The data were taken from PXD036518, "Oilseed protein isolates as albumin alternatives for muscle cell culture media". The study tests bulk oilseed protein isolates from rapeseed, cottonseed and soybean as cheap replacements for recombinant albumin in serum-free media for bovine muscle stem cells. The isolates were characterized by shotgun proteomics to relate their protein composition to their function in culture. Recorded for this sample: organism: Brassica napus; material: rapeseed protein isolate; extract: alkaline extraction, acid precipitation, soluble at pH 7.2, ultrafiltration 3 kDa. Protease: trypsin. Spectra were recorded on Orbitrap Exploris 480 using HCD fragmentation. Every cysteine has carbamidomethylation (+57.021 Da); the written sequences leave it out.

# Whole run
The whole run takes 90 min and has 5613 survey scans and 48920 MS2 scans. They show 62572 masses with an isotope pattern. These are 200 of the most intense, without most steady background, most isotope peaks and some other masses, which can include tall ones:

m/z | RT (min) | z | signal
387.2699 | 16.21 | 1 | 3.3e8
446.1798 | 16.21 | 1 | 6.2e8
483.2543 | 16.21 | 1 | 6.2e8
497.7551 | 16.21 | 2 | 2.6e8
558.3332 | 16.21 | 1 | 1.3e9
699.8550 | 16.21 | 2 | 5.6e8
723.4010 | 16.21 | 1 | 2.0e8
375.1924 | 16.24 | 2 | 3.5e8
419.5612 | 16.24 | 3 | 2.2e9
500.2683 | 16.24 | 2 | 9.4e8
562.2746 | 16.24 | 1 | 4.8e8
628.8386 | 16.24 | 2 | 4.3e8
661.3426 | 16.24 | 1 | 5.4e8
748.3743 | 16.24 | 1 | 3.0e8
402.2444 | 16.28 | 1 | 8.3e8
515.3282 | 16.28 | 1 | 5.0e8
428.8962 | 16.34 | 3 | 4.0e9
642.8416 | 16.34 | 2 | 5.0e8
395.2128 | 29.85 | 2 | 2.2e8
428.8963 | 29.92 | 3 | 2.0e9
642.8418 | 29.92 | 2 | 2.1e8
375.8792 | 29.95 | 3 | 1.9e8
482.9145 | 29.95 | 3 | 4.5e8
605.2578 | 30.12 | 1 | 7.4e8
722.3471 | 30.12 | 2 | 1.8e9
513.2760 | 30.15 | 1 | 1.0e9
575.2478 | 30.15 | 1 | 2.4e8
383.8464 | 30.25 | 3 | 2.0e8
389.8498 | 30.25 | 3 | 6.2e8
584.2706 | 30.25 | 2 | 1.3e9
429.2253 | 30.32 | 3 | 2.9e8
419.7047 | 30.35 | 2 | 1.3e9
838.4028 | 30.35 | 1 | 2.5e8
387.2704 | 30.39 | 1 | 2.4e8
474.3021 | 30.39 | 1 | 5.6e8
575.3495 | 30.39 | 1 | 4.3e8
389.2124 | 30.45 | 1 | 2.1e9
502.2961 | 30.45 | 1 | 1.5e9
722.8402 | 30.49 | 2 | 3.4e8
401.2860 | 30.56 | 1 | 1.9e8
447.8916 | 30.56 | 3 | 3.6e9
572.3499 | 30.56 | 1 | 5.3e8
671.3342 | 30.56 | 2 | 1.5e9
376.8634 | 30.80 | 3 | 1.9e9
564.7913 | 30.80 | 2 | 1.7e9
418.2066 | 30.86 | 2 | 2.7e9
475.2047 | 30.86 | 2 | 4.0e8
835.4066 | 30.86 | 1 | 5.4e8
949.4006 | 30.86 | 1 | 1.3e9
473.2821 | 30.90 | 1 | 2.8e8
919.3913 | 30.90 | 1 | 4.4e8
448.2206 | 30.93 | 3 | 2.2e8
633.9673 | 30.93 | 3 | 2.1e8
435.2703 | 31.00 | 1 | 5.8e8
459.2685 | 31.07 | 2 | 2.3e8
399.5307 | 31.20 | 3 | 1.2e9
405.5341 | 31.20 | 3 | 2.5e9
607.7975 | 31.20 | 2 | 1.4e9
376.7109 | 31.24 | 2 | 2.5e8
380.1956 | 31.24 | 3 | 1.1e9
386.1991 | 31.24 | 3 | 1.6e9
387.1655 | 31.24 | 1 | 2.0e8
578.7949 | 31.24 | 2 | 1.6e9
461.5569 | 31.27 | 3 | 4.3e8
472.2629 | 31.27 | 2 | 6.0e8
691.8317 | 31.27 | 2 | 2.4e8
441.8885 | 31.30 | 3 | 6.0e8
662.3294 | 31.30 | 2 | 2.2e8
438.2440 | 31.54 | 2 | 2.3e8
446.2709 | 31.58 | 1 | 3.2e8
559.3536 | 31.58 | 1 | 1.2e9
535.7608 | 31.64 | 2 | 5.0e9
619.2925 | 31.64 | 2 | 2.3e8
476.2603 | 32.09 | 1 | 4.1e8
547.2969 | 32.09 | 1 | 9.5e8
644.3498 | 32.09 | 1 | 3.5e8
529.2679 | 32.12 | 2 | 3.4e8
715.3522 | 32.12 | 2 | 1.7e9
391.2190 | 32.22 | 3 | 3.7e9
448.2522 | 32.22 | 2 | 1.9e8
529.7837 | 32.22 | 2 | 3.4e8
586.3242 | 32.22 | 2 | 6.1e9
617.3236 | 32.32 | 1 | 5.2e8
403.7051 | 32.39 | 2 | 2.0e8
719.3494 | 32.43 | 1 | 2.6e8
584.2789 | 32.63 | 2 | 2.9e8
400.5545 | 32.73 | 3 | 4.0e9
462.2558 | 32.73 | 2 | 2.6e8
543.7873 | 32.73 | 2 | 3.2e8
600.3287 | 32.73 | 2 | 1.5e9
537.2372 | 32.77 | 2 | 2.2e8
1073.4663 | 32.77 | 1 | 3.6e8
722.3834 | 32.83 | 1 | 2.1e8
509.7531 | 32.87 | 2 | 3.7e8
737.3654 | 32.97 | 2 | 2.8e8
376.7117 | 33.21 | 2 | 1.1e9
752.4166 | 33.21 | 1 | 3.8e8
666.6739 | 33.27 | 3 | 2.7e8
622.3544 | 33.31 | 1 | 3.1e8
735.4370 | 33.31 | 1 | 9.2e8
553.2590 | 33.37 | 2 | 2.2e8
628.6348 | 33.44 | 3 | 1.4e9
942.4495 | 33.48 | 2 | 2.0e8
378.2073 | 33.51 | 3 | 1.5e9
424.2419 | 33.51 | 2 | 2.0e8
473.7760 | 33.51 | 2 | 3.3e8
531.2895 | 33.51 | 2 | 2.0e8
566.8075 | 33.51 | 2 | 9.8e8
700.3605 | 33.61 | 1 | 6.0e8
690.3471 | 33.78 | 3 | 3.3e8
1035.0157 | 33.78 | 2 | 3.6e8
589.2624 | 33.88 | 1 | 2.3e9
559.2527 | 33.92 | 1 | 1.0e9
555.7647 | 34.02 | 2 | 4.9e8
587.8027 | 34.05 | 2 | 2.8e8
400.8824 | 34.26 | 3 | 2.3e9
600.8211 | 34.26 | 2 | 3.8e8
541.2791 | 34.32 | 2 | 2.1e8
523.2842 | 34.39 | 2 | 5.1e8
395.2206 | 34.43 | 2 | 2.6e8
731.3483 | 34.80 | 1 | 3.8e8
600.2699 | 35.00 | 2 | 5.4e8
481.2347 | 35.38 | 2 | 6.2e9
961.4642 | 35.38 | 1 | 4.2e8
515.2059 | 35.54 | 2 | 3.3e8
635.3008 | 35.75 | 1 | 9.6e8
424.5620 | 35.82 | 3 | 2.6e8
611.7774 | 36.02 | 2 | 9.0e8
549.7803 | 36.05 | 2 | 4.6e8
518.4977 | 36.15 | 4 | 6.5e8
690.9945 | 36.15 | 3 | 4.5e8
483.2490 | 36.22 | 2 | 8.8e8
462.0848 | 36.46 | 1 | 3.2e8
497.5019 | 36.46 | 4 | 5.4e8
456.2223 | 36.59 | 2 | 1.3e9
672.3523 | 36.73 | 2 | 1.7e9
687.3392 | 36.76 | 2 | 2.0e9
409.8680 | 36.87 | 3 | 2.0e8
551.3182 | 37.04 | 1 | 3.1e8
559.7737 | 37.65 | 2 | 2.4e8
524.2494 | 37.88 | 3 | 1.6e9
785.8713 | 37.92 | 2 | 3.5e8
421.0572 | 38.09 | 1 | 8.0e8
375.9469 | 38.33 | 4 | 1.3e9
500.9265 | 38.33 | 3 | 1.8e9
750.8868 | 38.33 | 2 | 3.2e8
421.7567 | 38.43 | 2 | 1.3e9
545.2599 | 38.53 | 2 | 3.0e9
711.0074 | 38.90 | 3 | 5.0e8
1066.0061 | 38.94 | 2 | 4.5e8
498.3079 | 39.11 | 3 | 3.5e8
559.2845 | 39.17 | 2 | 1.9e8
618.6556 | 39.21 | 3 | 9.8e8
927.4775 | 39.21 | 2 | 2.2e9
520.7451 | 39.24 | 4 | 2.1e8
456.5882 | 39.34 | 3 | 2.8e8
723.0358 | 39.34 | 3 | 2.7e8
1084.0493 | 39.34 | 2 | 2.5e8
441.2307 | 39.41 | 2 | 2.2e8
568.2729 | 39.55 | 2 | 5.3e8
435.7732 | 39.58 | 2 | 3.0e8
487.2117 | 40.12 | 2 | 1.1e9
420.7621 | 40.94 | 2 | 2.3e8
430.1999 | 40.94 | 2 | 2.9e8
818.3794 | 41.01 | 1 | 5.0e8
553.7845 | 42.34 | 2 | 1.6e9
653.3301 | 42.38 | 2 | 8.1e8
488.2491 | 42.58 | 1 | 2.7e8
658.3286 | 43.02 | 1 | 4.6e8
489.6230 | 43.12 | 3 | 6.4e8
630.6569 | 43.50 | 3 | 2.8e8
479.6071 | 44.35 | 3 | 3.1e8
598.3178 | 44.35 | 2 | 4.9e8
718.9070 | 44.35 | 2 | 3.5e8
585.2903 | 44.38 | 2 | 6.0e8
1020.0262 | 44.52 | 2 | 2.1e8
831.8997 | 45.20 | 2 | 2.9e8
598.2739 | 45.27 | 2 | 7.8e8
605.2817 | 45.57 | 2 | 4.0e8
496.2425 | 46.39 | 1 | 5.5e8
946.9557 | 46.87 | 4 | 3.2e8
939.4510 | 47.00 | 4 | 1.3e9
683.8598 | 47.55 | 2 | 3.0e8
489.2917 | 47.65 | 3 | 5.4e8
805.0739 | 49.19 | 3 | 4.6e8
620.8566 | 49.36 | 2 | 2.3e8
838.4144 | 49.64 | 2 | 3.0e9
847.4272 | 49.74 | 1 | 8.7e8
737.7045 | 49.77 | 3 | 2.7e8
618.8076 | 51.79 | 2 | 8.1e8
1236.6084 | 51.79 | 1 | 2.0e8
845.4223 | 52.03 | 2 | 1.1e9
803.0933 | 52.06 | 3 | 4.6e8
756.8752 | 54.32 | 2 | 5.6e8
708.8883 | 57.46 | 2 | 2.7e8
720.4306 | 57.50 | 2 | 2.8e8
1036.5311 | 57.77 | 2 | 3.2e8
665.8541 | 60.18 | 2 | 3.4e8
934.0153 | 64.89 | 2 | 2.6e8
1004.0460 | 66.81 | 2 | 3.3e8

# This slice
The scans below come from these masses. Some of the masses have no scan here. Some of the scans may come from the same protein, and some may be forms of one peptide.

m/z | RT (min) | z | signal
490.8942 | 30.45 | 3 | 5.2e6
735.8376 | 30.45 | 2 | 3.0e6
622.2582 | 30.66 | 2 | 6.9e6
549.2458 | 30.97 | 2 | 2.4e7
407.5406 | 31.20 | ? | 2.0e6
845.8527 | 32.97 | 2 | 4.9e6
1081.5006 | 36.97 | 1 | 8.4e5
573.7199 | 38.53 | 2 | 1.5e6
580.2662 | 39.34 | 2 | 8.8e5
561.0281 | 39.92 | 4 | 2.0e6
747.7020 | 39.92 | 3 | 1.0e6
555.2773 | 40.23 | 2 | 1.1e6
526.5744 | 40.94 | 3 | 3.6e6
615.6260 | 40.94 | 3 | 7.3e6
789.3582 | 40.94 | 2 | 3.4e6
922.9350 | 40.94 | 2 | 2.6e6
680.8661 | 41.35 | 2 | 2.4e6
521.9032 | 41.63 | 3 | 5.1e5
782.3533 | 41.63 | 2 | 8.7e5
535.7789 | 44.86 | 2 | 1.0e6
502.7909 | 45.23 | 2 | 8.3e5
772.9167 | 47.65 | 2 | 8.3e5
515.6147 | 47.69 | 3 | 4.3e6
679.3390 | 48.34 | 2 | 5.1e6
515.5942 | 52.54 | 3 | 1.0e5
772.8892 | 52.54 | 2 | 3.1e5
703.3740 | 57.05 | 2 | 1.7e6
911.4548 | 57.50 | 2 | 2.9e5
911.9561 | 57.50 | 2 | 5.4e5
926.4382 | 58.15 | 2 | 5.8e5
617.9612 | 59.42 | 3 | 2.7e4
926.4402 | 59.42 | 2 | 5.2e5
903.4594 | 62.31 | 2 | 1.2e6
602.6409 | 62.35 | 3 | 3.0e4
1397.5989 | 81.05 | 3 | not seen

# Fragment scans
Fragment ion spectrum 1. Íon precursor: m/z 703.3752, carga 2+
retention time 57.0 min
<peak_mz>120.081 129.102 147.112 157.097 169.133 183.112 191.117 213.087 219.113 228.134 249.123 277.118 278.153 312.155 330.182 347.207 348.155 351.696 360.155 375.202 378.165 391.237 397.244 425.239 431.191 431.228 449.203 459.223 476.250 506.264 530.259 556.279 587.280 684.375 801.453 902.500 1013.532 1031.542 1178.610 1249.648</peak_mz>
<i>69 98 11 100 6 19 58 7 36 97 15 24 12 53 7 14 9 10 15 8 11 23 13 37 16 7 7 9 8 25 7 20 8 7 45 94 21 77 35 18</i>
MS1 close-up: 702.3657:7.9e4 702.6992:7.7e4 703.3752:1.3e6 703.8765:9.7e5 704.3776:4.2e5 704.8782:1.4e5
Sequences that fit: {"GVAFETVPVDLMK": "confident"}
Source protein: glutathione transferase (HID58_009588, A0ABQ8DT02)
Annotated peaks: 157.097 -> b(2), 129.102 -> a(2), 228.134 -> b(3), 902.500 -> y(8), 1031.542 -> y(9), 120.081 -> imm(F), 191.117 -> int(AF-CO), 312.155 -> int(PVD), 801.453 -> y(7), 425.239 -> int(PVDL), 219.113 -> int(AF), 1178.610 -> y(10), 506.264 -> y(4), 277.118 -> int(FE), 391.237 -> y(3), 1013.532 -> y(9)-H2O, 556.279 -> int(PVDLM), 1249.648 -> y(11), 249.123 -> int(FE-CO), 360.155 -> int(DLM), 347.207 -> a(4), 397.244 -> int(TVPV), 278.153 -> y(2), 147.112 -> y(1), 378.165 -> int(FET), 351.696 -> y(6)(2+), 459.223 -> int(VDLM), 348.155 -> int(AFE), 375.202 -> b(4), 587.280 -> b(6)-H2O, 684.375 -> y(6)-H2O, 449.203 -> int(AFET)

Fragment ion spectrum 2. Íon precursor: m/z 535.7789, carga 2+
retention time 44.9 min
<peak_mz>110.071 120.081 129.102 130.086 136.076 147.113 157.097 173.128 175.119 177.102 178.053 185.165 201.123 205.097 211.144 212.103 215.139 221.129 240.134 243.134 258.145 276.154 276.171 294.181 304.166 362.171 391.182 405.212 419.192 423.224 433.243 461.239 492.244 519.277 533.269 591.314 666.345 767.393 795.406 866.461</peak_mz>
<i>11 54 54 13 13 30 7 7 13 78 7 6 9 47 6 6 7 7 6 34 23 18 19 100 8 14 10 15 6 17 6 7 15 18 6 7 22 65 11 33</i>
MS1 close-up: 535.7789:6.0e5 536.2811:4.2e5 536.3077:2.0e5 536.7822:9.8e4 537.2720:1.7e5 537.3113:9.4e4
Sequences that fit: {"GFVTFKDEK": "confident"}
Source protein: Glycine-rich RNA-binding protein 10 (GRP10, Q05966)
Annotated peaks: 177.102 -> a(2), 767.393 -> y(6), 120.081 -> imm(F), 129.102 -> y(1)-H2O, 205.097 -> b(2), 866.461 -> y(7), 147.113 -> y(1), 258.145 -> y(2)-H2O, 666.345 -> y(5), 276.171 -> a(3), 519.277 -> y(4), 276.154 -> y(2), 405.212 -> b(4), 492.244 -> int(TFKD), 130.086 -> y(1)-NH3, 795.406 -> b(7), 391.182 -> y(3), 201.123 -> int(VT), 304.166 -> b(3), 173.128 -> int(VT-CO)

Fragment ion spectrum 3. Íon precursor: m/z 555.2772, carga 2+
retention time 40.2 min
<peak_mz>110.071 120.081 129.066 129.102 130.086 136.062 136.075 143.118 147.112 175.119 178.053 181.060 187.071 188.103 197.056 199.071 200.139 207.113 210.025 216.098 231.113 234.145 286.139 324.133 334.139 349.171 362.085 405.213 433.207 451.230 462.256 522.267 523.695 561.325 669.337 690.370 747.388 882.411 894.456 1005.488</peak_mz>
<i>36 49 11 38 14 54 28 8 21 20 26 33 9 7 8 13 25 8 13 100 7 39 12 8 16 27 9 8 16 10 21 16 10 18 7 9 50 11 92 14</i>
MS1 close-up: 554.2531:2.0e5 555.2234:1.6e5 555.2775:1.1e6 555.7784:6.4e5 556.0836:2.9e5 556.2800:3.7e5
Sequences that fit: {"SQFGEVIDSK": "confident"}
Source protein: Glycine-rich RNA-binding protein 10 (GRP10, Q05966)
Annotated peaks: 216.098 -> b(2), 894.456 -> y(8), 747.388 -> y(7), 120.081 -> imm(F), 234.145 -> y(2), 129.102 -> y(1)-H2O, 349.171 -> y(3), 147.112 -> y(1), 462.256 -> y(4), 561.325 -> y(5), 334.139 -> int(FGE), 433.207 -> int(FGEV), 1005.488 -> y(9)-NH3, 130.086 -> y(1)-NH3, 199.071 -> b(2)-NH3, 286.139 -> int(GEV), 187.071 -> int(GE), 690.370 -> y(6), 188.103 -> a(2)

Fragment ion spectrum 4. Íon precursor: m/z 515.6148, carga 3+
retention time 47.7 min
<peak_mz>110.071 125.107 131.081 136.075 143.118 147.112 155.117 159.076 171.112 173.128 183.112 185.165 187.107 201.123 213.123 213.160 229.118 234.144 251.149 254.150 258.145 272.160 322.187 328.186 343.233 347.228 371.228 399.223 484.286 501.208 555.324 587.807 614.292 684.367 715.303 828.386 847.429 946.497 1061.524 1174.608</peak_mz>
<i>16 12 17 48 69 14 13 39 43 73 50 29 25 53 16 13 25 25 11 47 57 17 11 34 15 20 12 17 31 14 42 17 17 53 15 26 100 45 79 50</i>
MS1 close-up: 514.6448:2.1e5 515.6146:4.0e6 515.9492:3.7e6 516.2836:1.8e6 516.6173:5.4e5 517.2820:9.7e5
Sequences that fit: {"LSAVLDVYEAHLSK": "confident"}
Source protein: glutathione transferase (HID58_009588, A0ABQ8DT02)
Annotated peaks: 847.429 -> y(7), 1061.524 -> y(9), 173.128 -> a(2), 143.118 -> int(AV-CO), 258.145 -> int(SAV), 201.123 -> b(2), 684.367 -> y(6), 183.112 -> b(2)-H2O, 1174.608 -> y(10), 136.075 -> imm(Y), 254.150 -> b(3)-H2O, 946.497 -> y(8), 171.112 -> int(AV), 555.324 -> y(5), 159.076 -> int(SA), 328.186 -> int(VLD), 484.286 -> y(4), 185.165 -> int(VL-CO), 234.144 -> y(2), 229.118 -> int(LD), 347.228 -> y(3), 587.807 -> y(10)(2+), 131.081 -> int(SA-CO), 399.223 -> int(AVLD), 272.160 -> b(3), 110.071 -> imm(H), 343.233 -> a(4), 501.208 -> int(YEAH), 147.112 -> y(1), 213.160 -> int(VL), 371.228 -> b(4), 322.187 -> int(AHL), 251.149 -> int(HL)

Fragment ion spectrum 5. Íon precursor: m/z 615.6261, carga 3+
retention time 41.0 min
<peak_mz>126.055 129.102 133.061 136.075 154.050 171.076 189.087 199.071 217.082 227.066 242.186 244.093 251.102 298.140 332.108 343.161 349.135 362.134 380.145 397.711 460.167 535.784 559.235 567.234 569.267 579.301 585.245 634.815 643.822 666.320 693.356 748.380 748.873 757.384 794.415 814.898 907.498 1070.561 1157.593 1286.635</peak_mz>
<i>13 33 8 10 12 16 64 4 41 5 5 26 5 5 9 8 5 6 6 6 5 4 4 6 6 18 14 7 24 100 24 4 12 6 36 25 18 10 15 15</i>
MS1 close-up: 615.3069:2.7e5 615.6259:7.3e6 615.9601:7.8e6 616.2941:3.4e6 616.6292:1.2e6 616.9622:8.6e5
Sequences that fit: {"SEDQVESYIKPSSYGR": "confident"}
Source protein: Uncharacterized protein (HID58_014990, A0ABQ8DIX1)
Annotated peaks: 666.320 -> y(6), 189.087 -> a(2), 217.082 -> b(2), 794.415 -> y(7), 244.093 -> int(DQ), 814.898 -> y(14)(2+), 693.356 -> y(12)(2+), 643.822 -> y(11)(2+), 907.498 -> y(8), 579.301 -> y(10)(2+), 1286.635 -> y(11), 1157.593 -> y(10), 748.873 -> y(13)-NH3(2+), 1070.561 -> y(9), 136.075 -> imm(Y), 332.108 -> b(3), 343.161 -> int(DQV), 634.815 -> y(11)-H2O(2+), 757.384 -> y(13)(2+), 380.145 -> int(ESY), 397.711 -> y(7)(2+), 569.267 -> y(5), 362.134 -> int(ESY-H2O), 460.167 -> b(4), 251.102 -> int(SY), 242.186 -> int(IK), 748.380 -> y(13)-H2O(2+), 199.071 -> b(2)-H2O, 535.784 -> y(9)(2+), 559.235 -> b(5)

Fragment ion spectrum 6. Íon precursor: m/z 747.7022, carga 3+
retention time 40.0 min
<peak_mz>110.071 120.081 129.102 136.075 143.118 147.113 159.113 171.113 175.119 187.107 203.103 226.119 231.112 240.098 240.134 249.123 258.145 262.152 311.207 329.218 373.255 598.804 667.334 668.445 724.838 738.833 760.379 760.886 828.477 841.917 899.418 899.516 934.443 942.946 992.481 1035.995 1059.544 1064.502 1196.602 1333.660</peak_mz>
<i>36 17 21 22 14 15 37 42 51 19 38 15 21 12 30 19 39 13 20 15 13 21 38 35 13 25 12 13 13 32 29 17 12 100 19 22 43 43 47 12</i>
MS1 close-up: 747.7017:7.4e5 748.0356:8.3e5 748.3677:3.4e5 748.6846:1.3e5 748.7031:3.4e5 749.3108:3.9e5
Sequences that fit: {"LGSVSDYSVHHCACPVVVVR": "confident"}
Source protein: non-specific serine/threonine protein kinase (HID58_064584, A0ABQ7ZAE5)
Annotated peaks: 942.946 -> y(16)(2+), 175.119 -> y(1), 1196.602 -> y(10), 1059.544 -> y(9), 1064.502 -> y(19)(2+), 171.113 -> b(2), 258.145 -> b(3), 667.334 -> y(11)(2+), 159.113 -> int(SV-CO), 110.071 -> imm(H), 668.445 -> y(6), 841.917 -> y(14)(2+), 240.134 -> b(3)-H2O, 1035.995 -> y(18)(2+), 136.075 -> imm(Y), 598.804 -> y(10)(2+), 187.107 -> int(SV), 992.481 -> y(17)(2+), 899.516 -> y(8), 143.118 -> a(2), 373.255 -> y(3), 828.477 -> y(7), 760.886 -> y(13)(2+) 13C, 1333.660 -> y(11), 760.379 -> y(13)(2+)

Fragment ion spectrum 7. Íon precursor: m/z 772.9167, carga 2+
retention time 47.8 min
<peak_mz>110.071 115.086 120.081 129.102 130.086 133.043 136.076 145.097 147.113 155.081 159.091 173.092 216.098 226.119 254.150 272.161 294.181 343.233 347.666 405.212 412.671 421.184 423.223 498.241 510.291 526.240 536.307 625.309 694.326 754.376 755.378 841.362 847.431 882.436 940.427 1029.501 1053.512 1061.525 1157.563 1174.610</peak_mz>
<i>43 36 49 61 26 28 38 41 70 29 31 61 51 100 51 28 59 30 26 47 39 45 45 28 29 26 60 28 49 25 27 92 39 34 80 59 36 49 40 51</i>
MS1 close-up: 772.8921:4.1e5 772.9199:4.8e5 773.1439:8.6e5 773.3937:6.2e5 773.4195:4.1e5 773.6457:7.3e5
The same neutral mass as scan 4, at another charge and at about the same time. Shared peaks include scan 4's b(3), y(1), y(7), y(9) and y(10).
Sequences that fit: {"LSAVLDVYEAHLSK": "probable"}
Source protein: glutathione transferase (HID58_009588, A0ABQ8DT02)
Annotated peaks: 147.113 -> y(1), 129.102 -> y(1)-H2O, 254.150 -> b(3)-H2O, 1174.610 -> y(10), 1061.525 -> y(9), 110.071 -> imm(H), 847.431 -> y(7), 136.076 -> imm(Y), 272.161 -> b(3), 130.086 -> y(1)-NH3

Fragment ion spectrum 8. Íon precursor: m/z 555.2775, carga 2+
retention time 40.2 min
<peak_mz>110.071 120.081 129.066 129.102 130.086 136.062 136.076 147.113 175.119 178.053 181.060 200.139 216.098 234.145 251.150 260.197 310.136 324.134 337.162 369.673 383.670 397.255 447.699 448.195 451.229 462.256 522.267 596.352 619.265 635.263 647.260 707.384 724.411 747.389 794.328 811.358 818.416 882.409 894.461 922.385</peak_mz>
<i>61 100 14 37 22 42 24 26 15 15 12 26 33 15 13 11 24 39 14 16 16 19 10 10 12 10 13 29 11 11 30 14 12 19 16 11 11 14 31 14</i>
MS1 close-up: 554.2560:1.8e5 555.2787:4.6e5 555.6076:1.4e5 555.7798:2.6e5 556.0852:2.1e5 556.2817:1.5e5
The same precursor as scan 3 and at about the same time. The peaks in common include that scan's b(2), y(1), y(2), y(4), y(7) and y(8).
Sequences that fit: {"SQFGEVIDSK": "confident"}
Source protein: Glycine-rich RNA-binding protein 10 (GRP10, Q05966)
Annotated peaks: 120.081 -> imm(F), 129.102 -> y(1)-H2O, 216.098 -> b(2), 894.461 -> y(8), 147.113 -> y(1), 130.086 -> y(1)-NH3, 747.389 -> y(7), 234.145 -> y(2), 462.256 -> y(4)

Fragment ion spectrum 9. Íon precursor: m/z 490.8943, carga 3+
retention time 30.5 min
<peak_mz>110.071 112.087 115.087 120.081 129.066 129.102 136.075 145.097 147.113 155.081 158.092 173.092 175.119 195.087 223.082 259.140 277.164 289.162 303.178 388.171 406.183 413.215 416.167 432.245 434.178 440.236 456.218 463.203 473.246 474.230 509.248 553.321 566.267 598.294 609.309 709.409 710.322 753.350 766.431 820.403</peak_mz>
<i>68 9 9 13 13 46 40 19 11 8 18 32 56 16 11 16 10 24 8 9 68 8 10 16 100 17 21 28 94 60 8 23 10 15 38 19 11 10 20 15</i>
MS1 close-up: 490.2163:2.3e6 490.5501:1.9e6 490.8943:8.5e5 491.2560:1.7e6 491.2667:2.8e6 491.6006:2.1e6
Sequences that fit: {"RPEQSYGSGGYGGR": "probable"}
Source protein: Uncharacterized protein (HID58_014990, A0ABQ8DIX1)
Annotated peaks: 175.119 -> y(1), 136.075 -> imm(Y), 289.162 -> y(3), 158.092 -> y(1)-NH3, 598.294 -> b(5), 710.322 -> y(8), 566.267 -> y(6), 112.087 -> imm(R-NH3), 509.248 -> y(5)
Further peaks fit a co-eluting peptide: RPPGSNPGGVLHQR (3+), giving 303.178 -> y(2), 440.236 -> y(3), 553.321 -> y(4), 609.309 -> b(6), 709.409 -> y(6), 766.431 -> y(7), 820.403 -> b(9)

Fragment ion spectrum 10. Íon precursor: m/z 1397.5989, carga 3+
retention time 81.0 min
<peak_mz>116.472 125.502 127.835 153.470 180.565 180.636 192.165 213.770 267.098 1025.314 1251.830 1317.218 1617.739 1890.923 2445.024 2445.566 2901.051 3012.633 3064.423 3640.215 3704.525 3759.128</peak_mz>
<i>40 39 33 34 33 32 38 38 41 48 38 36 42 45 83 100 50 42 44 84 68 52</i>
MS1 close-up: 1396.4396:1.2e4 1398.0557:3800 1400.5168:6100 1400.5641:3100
Sequences that fit: none found

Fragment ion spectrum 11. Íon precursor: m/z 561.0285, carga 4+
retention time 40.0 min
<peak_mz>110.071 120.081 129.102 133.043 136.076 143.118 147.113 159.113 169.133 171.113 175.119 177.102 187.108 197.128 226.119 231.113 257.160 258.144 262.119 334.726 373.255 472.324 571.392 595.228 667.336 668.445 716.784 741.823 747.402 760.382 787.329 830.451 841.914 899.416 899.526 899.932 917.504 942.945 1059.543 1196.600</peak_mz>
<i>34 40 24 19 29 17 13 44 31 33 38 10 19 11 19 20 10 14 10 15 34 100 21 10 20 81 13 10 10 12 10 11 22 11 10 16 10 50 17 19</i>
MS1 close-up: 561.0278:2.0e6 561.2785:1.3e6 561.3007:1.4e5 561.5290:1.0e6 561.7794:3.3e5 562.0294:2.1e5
The same neutral mass as scan 6, in a different charge state and at about the same time. Shared peaks include that scan's y(3), y(6), y(9), y(10), y(11)(2+), y(13)(2+), y(14)(2+) and y(16)(2+).
Sequences that fit: {"LGSVSDYSVHHCACPVVVVR": "confident"}
Source protein: non-specific serine/threonine protein kinase (HID58_064584, A0ABQ7ZAE5)
Annotated peaks: 472.324 -> y(4), 668.445 -> y(6), 942.945 -> y(16)(2+), 159.113 -> int(SV-CO), 175.119 -> y(1), 373.255 -> y(3), 110.071 -> imm(H), 171.113 -> b(2), 169.133 -> int(PV-CO), 136.076 -> imm(Y), 841.914 -> y(14)(2+), 571.392 -> y(5), 667.336 -> y(11)(2+), 1196.600 -> y(10), 133.043 -> imm(C(cam)), 187.108 -> int(SV), 143.118 -> a(2), 1059.543 -> y(9), 334.726 -> y(6)(2+), 258.144 -> b(3), 760.382 -> y(13)(2+), 197.128 -> int(PV), 787.329 -> b(14)(2+), 257.160 -> y(2)-NH3

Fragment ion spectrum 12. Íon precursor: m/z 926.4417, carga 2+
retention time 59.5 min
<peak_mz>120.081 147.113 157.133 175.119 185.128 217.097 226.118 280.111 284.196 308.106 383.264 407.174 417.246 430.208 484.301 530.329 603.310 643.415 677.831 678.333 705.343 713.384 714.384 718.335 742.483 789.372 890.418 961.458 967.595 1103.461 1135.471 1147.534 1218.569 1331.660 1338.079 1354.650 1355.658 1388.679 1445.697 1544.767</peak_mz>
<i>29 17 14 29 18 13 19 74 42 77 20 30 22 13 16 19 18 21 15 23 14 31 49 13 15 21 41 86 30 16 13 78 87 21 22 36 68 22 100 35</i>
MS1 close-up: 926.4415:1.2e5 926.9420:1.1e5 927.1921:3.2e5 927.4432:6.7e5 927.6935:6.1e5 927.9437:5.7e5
Sequences that fit: {"CFVGGLAWATADADLER": "confident"}
Source protein: a variant or close relative of Glycine-rich RNA-binding protein 10 (GRP10, Q05966)
Annotated peaks: 1445.697 -> y(14), 1218.569 -> y(11), 961.458 -> y(9), 1147.534 -> y(10), 308.106 -> b(2), 280.111 -> a(2), 890.418 -> y(8), 1544.767 -> y(15), 407.174 -> b(3), 175.119 -> y(1), 120.081 -> imm(F), 417.246 -> y(3), 1388.679 -> y(13), 789.372 -> y(7), 1331.660 -> y(12), 603.310 -> y(5), 185.128 -> int(LA), 157.133 -> int(LA-CO), 705.343 -> b(7), 430.208 -> int(AWAT), 718.335 -> y(6)

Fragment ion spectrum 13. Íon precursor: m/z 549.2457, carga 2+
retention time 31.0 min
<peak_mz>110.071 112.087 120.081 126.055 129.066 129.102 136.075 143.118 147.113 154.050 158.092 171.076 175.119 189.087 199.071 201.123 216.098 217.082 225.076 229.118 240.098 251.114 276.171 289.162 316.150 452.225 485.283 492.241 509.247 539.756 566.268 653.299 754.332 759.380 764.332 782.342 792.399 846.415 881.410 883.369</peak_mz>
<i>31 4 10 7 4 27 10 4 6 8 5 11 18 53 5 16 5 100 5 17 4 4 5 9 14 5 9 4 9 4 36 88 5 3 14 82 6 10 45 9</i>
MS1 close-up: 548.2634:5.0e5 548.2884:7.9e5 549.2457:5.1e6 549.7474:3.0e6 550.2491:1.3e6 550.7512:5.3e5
Sequences that fit: {"SEVESGGYGGR": "confident"}
Source protein: Uncharacterized protein (HID58_014990, A0ABQ8DIX1)
Annotated peaks: 217.082 -> b(2), 653.299 -> y(7), 782.342 -> y(8), 189.087 -> a(2), 881.410 -> y(9), 566.268 -> y(6), 175.119 -> y(1), 229.118 -> int(EV), 201.123 -> int(EV-CO), 316.150 -> b(3), 764.332 -> y(8)-H2O, 136.075 -> imm(Y), 289.162 -> y(3), 509.247 -> y(5), 199.071 -> b(2)-H2O, 452.225 -> y(4), 158.092 -> y(1)-NH3, 112.087 -> imm(R-NH3)

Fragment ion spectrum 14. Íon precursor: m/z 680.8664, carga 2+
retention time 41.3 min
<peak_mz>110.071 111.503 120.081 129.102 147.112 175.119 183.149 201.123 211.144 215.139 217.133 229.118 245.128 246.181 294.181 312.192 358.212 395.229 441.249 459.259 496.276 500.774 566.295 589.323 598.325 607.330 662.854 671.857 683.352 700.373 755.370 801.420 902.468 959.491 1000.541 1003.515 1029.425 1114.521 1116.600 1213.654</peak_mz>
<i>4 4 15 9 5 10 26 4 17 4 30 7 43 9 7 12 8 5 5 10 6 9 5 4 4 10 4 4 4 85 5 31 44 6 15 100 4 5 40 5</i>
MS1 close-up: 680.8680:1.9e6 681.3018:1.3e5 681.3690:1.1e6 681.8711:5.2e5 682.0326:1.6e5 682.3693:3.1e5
Sequences that fit: {"FPITTTPTAGAQR": "confident"}
Source protein: non-specific serine/threonine protein kinase (HID58_064584, A0ABQ7ZAE5)
Annotated peaks: 1003.515 -> y(10), 700.373 -> y(7), 902.468 -> y(9), 245.128 -> b(2), 1116.600 -> y(11), 801.420 -> y(8), 217.133 -> a(2), 183.149 -> int(PI-CO), 211.144 -> int(PI), 120.081 -> imm(F), 312.192 -> int(PIT), 607.330 -> y(12)(2+), 175.119 -> y(1), 459.259 -> b(4), 358.212 -> b(3), 294.181 -> int(PIT-H2O), 1213.654 -> y(12), 441.249 -> b(4)-H2O, 598.325 -> y(12)-H2O(2+), 671.857 -> precursor-H2O(2+), 215.139 -> int(IT), 683.352 -> y(7)-NH3

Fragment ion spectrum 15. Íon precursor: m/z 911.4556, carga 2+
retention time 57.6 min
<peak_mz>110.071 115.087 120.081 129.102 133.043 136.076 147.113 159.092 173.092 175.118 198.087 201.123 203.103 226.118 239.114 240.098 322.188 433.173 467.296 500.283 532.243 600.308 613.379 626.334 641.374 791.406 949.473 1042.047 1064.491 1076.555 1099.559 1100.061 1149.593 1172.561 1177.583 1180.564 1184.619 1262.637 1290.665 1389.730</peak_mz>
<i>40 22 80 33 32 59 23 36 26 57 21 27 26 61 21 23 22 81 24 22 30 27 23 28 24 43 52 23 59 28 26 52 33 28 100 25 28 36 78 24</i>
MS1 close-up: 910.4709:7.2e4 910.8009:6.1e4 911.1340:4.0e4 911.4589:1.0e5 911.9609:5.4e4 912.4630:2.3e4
Sequences that fit: {"VDAM[+15.9949]VILDGTPVTGDFR": "confident"}
Source protein: Uncharacterized protein (HID58_016247, A0ABQ8DPT4)
Annotated peaks: 1177.583 -> y(11), 433.173 -> b(4), 120.081 -> imm(F), 1290.665 -> y(12), 1064.491 -> y(10), 175.118 -> y(1), 949.473 -> y(9), 791.406 -> y(7), 532.243 -> b(5), 201.123 -> int(VT), 1389.730 -> y(13), 322.188 -> y(2)

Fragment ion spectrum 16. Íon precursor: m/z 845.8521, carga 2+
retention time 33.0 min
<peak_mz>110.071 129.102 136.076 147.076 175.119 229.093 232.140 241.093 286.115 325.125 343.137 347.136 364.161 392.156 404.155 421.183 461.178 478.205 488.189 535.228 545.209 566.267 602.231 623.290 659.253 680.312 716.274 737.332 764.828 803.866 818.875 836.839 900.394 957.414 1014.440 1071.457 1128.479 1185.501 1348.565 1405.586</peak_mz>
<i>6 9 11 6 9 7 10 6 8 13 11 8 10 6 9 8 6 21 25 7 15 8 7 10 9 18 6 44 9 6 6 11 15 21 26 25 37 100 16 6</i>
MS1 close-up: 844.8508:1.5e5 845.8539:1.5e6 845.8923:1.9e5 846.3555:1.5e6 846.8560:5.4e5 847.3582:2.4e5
Sequences that fit: {"GGGGGGYGGGGGYGGGGGGYGR": "confident"}
Source protein: a variant or close relative of Glycine-rich RNA-binding protein 10 (GRP10, Q05966)
Annotated peaks: 1185.501 -> y(15), 737.332 -> y(9), 1128.479 -> y(14), 1014.440 -> y(12), 1071.457 -> y(13), 488.189 -> b(7)-H2O, 957.414 -> y(11), 680.312 -> y(8), 1348.565 -> y(16), 545.209 -> b(8)-H2O, 900.394 -> y(10), 325.125 -> b(6)-H2O, 836.839 -> precursor-H2O(2+), 343.137 -> b(6), 136.076 -> imm(Y), 623.290 -> y(7), 232.140 -> y(2), 175.119 -> y(1), 659.253 -> b(10)-H2O, 286.115 -> b(5), 566.267 -> y(6), 602.231 -> b(9)-H2O, 229.093 -> b(4), 1405.586 -> y(17), 716.274 -> b(11)-H2O

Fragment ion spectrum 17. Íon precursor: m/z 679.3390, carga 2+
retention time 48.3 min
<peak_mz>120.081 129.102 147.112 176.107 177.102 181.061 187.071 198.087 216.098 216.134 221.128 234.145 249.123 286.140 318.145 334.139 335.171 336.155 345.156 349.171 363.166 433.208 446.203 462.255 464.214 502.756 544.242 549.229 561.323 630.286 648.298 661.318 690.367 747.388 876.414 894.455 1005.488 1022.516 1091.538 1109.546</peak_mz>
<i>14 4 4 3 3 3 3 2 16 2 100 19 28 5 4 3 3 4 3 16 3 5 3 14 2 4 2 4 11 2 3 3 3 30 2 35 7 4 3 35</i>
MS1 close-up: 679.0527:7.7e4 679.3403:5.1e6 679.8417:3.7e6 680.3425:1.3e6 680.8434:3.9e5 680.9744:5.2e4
Relative to scan 8, this peptide measures about 248.12 Da heavier. The peaks in common include that scan's y(1), y(2), y(4), y(7) and y(8). Moved by the same mass: that scan's b(2) to 464.214 (b(4) here).
Sequences that fit: {"TFSQFGEVIDSK": "confident"}
Source protein: Glycine-rich RNA-binding protein 10 (GRP10, Q05966)
Annotated peaks: 221.128 -> a(2), 894.455 -> y(8), 1109.546 -> y(10), 747.388 -> y(7), 249.123 -> b(2), 234.145 -> y(2), 349.171 -> y(3), 216.098 -> int(SQ), 120.081 -> imm(F), 462.255 -> y(4), 561.323 -> y(5), 1005.488 -> y(9)-NH3, 433.208 -> int(FGEV), 286.140 -> int(GEV), 129.102 -> y(1)-H2O, 336.155 -> b(3), 318.145 -> b(3)-H2O, 147.112 -> y(1), 1022.516 -> y(9), 502.756 -> y(9)-H2O(2+), 446.203 -> b(4)-H2O, 363.166 -> int(FSQ), 334.139 -> int(FGE), 690.367 -> y(6), 345.156 -> int(FSQ-H2O), 187.071 -> int(GE), 1091.538 -> y(10)-H2O, 216.134 -> y(2)-H2O, 464.214 -> b(4), 198.087 -> int(SQ-H2O)

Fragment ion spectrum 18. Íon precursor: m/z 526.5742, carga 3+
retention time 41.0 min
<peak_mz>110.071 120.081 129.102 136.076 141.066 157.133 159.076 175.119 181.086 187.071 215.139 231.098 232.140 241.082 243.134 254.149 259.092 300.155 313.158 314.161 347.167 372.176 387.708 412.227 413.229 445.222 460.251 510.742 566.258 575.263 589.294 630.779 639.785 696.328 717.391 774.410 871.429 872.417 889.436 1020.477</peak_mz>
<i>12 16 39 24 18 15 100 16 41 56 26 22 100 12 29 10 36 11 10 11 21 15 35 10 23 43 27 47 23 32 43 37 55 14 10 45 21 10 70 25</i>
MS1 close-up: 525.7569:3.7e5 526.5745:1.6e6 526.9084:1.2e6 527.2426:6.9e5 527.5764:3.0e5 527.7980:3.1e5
Sequences that fit: {"DAIEEMN[+0.9840]GKELDGR": "confident"}
Source protein: a variant or close relative of Glycine-rich RNA-binding protein 10 (GRP10, Q05966)
Annotated peaks: 159.076 -> a(2), 232.140 -> y(2), 889.436 -> y(8), 187.071 -> b(2), 639.785 -> y(11)(2+), 510.742 -> y(9)(2+), 774.410 -> y(7), 445.222 -> y(8)(2+), 589.294 -> y(5), 630.779 -> y(11)-H2O(2+), 259.092 -> int(EE), 387.708 -> y(7)(2+), 575.263 -> y(10)(2+), 243.134 -> int(IE), 460.251 -> y(4), 215.139 -> int(IE-CO), 1020.477 -> y(9), 566.258 -> y(10)-H2O(2+), 231.098 -> int(EE-CO), 347.167 -> y(3), 871.429 -> y(8)-H2O, 175.119 -> y(1), 372.176 -> int(IEE), 696.328 -> y(12)(2+), 241.082 -> int(EE-H2O), 300.155 -> b(3), 872.417 -> y(8)-NH3, 717.391 -> y(6)

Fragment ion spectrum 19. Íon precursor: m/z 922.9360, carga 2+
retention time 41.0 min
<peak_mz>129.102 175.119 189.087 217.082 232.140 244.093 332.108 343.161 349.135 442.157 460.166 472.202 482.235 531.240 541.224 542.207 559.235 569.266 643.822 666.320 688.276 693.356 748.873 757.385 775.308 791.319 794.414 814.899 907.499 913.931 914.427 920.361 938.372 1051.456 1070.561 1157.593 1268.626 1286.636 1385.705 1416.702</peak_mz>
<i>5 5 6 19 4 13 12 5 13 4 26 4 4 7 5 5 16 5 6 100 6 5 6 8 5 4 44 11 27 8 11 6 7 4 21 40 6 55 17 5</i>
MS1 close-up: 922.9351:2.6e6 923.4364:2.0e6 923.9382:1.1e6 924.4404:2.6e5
The same neutral mass as scan 5, in a different charge state and at about the same time. The peaks in common include scan 5's y(8), y(9), y(10), y(11), y(11)(2+), y(12)(2+), y(13)(2+) and y(14)(2+).
Sequences that fit: {"SEDQVESYIKPSSYGR": "confident"}
Source protein: Uncharacterized protein (HID58_014990, A0ABQ8DIX1)
Annotated peaks: 666.320 -> y(6), 1286.636 -> y(11), 794.414 -> y(7), 1157.593 -> y(10), 907.499 -> y(8), 460.166 -> b(4), 1070.561 -> y(9), 217.082 -> b(2), 1385.705 -> y(12), 559.235 -> b(5), 244.093 -> int(DQ), 332.108 -> b(3), 914.427 -> precursor-NH3(2+), 814.899 -> y(14)(2+), 757.385 -> y(13)(2+), 913.931 -> precursor-H2O(2+), 531.240 -> a(5), 938.372 -> b(8), 920.361 -> b(8)-H2O, 189.087 -> a(2), 748.873 -> y(13)-NH3(2+), 643.822 -> y(11)(2+), 688.276 -> b(6), 1268.626 -> y(11)-H2O, 541.224 -> b(5)-H2O, 693.356 -> y(12)(2+), 175.119 -> y(1), 343.161 -> int(DQV), 542.207 -> b(5)-NH3, 569.266 -> y(5), 775.308 -> b(7), 442.157 -> b(4)-H2O, 472.202 -> int(EDQV), 232.140 -> y(2), 1051.456 -> b(9), 482.235 -> y(4)

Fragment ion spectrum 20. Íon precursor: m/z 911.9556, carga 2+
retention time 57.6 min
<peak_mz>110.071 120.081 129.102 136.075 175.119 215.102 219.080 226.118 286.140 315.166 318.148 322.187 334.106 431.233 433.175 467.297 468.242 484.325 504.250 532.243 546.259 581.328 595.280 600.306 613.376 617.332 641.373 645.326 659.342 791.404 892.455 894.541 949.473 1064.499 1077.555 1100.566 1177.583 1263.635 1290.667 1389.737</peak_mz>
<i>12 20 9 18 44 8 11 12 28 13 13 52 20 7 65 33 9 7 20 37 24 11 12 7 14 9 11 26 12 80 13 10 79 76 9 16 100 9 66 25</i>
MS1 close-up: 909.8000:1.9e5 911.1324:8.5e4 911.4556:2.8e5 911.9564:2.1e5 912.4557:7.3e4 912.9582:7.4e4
Sequences that fit: {"VDAM[+15.9949]VILDGTPVTGDFR selected as M+1": "confident"}
Source protein: Uncharacterized protein (HID58_016247, A0ABQ8DPT4)
Annotated peaks: 1177.583 -> y(11), 791.404 -> y(7), 949.473 -> y(9), 1064.499 -> y(10), 1290.667 -> y(12), 433.175 -> b(4), 322.187 -> y(2), 175.119 -> y(1), 532.243 -> b(5), 286.140 -> b(3), 645.326 -> b(6), 1389.737 -> y(13), 504.250 -> a(5), 334.106 -> int(DAM[+15.9949]), 120.081 -> imm(F), 892.455 -> y(8), 318.148 -> int(AM[+15.9949]V), 595.280 -> y(5), 581.328 -> b(6)-CH4SO, 219.080 -> int(AM[+15.9949]), 468.242 -> b(5)-CH4SO, 617.332 -> a(6), 215.102 -> b(2), 431.233 -> int(AM[+15.9949]VI)

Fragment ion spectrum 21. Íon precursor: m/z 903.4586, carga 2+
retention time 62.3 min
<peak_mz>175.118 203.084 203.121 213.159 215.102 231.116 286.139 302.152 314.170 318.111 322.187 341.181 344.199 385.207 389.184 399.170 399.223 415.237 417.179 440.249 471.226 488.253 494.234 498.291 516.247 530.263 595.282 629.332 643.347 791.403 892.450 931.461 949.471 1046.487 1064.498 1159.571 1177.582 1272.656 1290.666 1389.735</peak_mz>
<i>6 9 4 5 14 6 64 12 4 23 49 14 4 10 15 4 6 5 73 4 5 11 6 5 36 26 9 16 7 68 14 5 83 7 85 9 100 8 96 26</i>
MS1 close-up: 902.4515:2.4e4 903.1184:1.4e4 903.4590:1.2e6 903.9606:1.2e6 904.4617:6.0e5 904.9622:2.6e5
Compared with scan 15, the neutral mass is about 15.99 Da lighter. Recurring here: that scan's y(1), y(2), y(7), y(9), y(10), y(11), y(12) and y(13). Shifted by that mass: scan 15's b(4) to 417.179, b(5) to 516.247.
Sequences that fit: {"VDAMVILDGTPVTGDFR": "confident"}
Source protein: Uncharacterized protein (HID58_016247, A0ABQ8DPT4)
Annotated peaks: 1177.582 -> y(11), 1290.666 -> y(12), 1064.498 -> y(10), 949.471 -> y(9), 417.179 -> b(4), 791.403 -> y(7), 286.139 -> b(3), 322.187 -> y(2), 516.247 -> b(5), 1389.735 -> y(13), 318.111 -> int(DAM), 629.332 -> b(6), 389.184 -> a(4), 215.102 -> b(2), 892.450 -> y(8), 302.152 -> int(AMV), 488.253 -> a(5), 595.282 -> y(5), 1159.571 -> y(11)-H2O, 203.084 -> int(AM), 1272.656 -> y(12)-H2O, 1046.487 -> y(10)-H2O, 175.118 -> y(1), 399.223 -> int(ILDG), 494.234 -> y(4), 231.116 -> int(MV), 931.461 -> y(9)-H2O, 213.159 -> int(VI), 415.237 -> int(AMVI), 399.170 -> b(4)-H2O, 203.121 -> int(MV-CO), 344.199 -> int(MVI)

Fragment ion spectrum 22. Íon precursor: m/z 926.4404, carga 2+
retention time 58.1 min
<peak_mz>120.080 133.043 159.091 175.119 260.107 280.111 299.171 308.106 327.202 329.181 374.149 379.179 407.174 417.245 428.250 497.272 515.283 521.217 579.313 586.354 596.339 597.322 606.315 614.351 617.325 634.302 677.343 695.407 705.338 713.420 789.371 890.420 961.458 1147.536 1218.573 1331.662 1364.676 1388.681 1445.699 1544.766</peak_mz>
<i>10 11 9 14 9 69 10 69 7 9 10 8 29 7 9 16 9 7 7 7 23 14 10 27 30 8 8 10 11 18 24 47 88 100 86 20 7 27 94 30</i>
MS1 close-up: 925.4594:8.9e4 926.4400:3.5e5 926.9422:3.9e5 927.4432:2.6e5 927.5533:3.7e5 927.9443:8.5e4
Sequences that fit: {"CFVGGLAWATGDAELER": "confident"}
Source protein: Glycine-rich RNA-binding protein 10 (GRP10, Q05966)
Annotated peaks: 1147.536 -> y(10), 1445.699 -> y(14), 961.458 -> y(9), 1218.573 -> y(11), 280.111 -> a(2), 308.106 -> b(2), 890.420 -> y(8), 617.325 -> y(5), 1544.766 -> y(15), 407.174 -> b(3), 1388.681 -> y(13), 789.371 -> y(7), 1331.662 -> y(12), 175.119 -> y(1), 133.043 -> a(1), 705.338 -> b(7), 299.171 -> int(GGLA), 120.080 -> imm(F), 159.091 -> imm(W), 677.343 -> a(7), 634.302 -> b(6), 379.179 -> a(3), 417.245 -> y(3), 521.217 -> b(5), 327.202 -> int(VGGL)

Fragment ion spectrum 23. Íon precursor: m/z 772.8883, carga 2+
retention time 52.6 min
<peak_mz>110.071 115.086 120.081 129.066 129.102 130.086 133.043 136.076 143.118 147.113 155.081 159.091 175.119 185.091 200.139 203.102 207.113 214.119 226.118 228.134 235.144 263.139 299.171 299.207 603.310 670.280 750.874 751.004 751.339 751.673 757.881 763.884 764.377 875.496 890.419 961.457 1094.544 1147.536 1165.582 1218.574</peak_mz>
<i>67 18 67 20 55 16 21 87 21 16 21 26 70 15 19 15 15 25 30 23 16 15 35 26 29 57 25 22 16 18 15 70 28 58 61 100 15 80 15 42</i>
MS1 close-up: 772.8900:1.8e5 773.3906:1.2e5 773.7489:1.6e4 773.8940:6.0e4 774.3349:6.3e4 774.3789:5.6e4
Compared with scan 12, this peptide measures about 307.11 Da lighter. Recurring here: scan 12's y(1), y(5), y(8), y(9), y(10) and y(11).
Sequences that fit: {"VGGLAWATADADLER": "confident"}
Source protein: a variant or close relative of Glycine-rich RNA-binding protein 10 (GRP10, Q05966)
Annotated peaks: 961.457 -> y(9), 1147.536 -> y(10), 175.119 -> y(1), 763.884 -> precursor-H2O(2+), 890.419 -> y(8), 129.102 -> a(2), 1218.574 -> y(11), 299.171 -> int(GGLA), 603.310 -> y(5), 764.377 -> precursor-NH3(2+), 159.091 -> imm(W), 214.119 -> b(3), 228.134 -> int(GGL)

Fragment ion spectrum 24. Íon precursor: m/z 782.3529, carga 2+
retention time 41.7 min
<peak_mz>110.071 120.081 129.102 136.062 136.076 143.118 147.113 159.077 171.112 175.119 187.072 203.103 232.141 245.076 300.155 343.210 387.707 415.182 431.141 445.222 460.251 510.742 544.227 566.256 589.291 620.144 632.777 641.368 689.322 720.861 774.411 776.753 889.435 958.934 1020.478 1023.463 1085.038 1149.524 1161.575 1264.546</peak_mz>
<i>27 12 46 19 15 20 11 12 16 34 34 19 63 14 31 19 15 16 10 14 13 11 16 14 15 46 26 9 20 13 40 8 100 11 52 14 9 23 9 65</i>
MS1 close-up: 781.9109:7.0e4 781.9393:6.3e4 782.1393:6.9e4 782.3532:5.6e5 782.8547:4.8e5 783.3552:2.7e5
Sequences that fit: {"DAIDEMN[+0.9840]GKELDGR": "confident"}
Source protein: Glycine-rich RNA-binding protein 10 (GRP10, Q05966)
Annotated peaks: 889.435 -> y(8), 1264.546 -> y(11), 232.141 -> y(2), 1020.478 -> y(9), 774.411 -> y(7), 175.119 -> y(1), 187.072 -> b(2), 300.155 -> b(3), 632.777 -> y(11)(2+), 1149.524 -> y(10), 689.322 -> y(12)(2+), 415.182 -> b(4), 544.227 -> b(5), 589.291 -> y(5), 387.707 -> y(7)(2+), 445.222 -> y(8)(2+), 245.076 -> int(DE), 566.256 -> y(10)-H2O(2+), 460.251 -> y(4), 159.077 -> a(2), 510.742 -> y(9)(2+)

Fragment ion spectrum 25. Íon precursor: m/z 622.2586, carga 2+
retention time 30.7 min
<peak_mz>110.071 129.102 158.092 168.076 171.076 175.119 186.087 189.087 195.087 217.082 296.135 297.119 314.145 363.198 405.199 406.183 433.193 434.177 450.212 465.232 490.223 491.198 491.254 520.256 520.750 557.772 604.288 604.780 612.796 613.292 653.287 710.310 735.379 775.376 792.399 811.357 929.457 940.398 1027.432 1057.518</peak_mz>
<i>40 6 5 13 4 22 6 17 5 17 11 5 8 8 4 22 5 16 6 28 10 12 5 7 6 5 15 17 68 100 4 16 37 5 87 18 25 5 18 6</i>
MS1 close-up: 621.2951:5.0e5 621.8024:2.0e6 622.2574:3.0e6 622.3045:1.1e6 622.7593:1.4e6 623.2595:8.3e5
Sequences that fit: {"SESETGYGEER": "confident"}
Source protein: a variant or close relative of Uncharacterized protein (HID58_014990, A0ABQ8DIX1)
Annotated peaks: 406.183 -> y(7)(2+), 175.119 -> y(1), 811.357 -> y(7), 1027.432 -> y(9), 217.082 -> b(2), 189.087 -> a(2), 710.310 -> y(6), 490.223 -> y(4), 940.398 -> y(8), 158.092 -> y(1)-NH3, 653.287 -> y(5)

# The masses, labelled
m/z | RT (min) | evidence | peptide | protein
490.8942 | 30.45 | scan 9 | RPEQSYGSGGYGGR | Uncharacterized protein (A0ABQ8DIX1)
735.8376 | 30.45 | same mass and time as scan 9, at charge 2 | RPEQSYGSGGYGGR | Uncharacterized protein (A0ABQ8DIX1)
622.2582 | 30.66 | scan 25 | SESETGYGEER | a variant or close relative of Uncharacterized protein (A0ABQ8DIX1)
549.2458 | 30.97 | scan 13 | SEVESGGYGGR | Uncharacterized protein (A0ABQ8DIX1)
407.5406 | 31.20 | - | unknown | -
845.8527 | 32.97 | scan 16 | GGGGGGYGGGGGYGGGGGGYGR | a variant or close relative of GRP10
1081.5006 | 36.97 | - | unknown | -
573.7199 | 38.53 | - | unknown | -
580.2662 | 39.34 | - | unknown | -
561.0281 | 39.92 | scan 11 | LGSVSDYSVHHCACPVVVVR | non-specific serine/threonine protein kinase (A0ABQ7ZAE5)
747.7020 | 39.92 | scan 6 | LGSVSDYSVHHCACPVVVVR | non-specific serine/threonine protein kinase (A0ABQ7ZAE5)
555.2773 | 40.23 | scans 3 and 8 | SQFGEVIDSK | GRP10
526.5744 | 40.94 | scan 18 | DAIEEMN[+0.9840]GKELDGR | a variant or close relative of GRP10
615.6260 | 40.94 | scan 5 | SEDQVESYIKPSSYGR | Uncharacterized protein (A0ABQ8DIX1)
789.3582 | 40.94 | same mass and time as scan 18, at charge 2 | DAIEEMN[+0.9840]GKELDGR | a variant or close relative of GRP10
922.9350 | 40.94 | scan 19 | SEDQVESYIKPSSYGR | Uncharacterized protein (A0ABQ8DIX1)
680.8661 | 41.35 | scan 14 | FPITTTPTAGAQR | non-specific serine/threonine protein kinase (A0ABQ7ZAE5)
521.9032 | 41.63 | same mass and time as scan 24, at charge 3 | DAIDEMN[+0.9840]GKELDGR | GRP10
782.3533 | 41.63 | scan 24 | DAIDEMN[+0.9840]GKELDGR | GRP10
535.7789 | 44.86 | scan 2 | GFVTFKDEK | GRP10
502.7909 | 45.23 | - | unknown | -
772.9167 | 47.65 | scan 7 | LSAVLDVYEAHLSK | glutathione transferase (A0ABQ8DT02)
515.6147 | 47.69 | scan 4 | LSAVLDVYEAHLSK | glutathione transferase (A0ABQ8DT02)
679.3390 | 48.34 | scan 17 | TFSQFGEVIDSK | GRP10
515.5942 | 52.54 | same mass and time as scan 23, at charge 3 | VGGLAWATADADLER | a variant or close relative of GRP10
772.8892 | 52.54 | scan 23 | VGGLAWATADADLER | a variant or close relative of GRP10
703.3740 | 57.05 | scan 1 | GVAFETVPVDLMK | glutathione transferase (A0ABQ8DT02)
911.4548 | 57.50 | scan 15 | VDAM[+15.9949]VILDGTPVTGDFR | Uncharacterized protein (A0ABQ8DPT4)
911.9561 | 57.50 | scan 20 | VDAM[+15.9949]VILDGTPVTGDFR selected as M+1 | Uncharacterized protein (A0ABQ8DPT4)
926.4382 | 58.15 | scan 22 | CFVGGLAWATGDAELER | GRP10
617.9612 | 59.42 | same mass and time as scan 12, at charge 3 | CFVGGLAWATADADLER | a variant or close relative of GRP10
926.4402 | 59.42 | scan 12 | CFVGGLAWATADADLER | a variant or close relative of GRP10
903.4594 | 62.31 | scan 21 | VDAMVILDGTPVTGDFR | Uncharacterized protein (A0ABQ8DPT4)
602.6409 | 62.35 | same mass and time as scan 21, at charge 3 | VDAMVILDGTPVTGDFR | Uncharacterized protein (A0ABQ8DPT4)
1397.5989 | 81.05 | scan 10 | unknown | -

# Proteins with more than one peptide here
- Scans 1, 4 and 7: 2 peptides of glutathione transferase (HID58_009588, A0ABQ8DT02). These scans cover residues 70-82 and 185-198 of its 456 residues.
- Scans 2, 3, 8, 12, 16, 17, 18, 22, 23 and 24: 9 peptides of Glycine-rich RNA-binding protein 10 (GRP10, Q05966) or of its close relatives.
- Scans 5, 9, 13, 19 and 25: 4 peptides of Uncharacterized protein (HID58_014990, A0ABQ8DIX1) or of its close relatives.
- Scans 6, 11 and 14: 2 peptides of non-specific serine/threonine protein kinase (HID58_064584, A0ABQ7ZAE5). These scans cover residues 83-95 and 231-250 of its 1686 residues.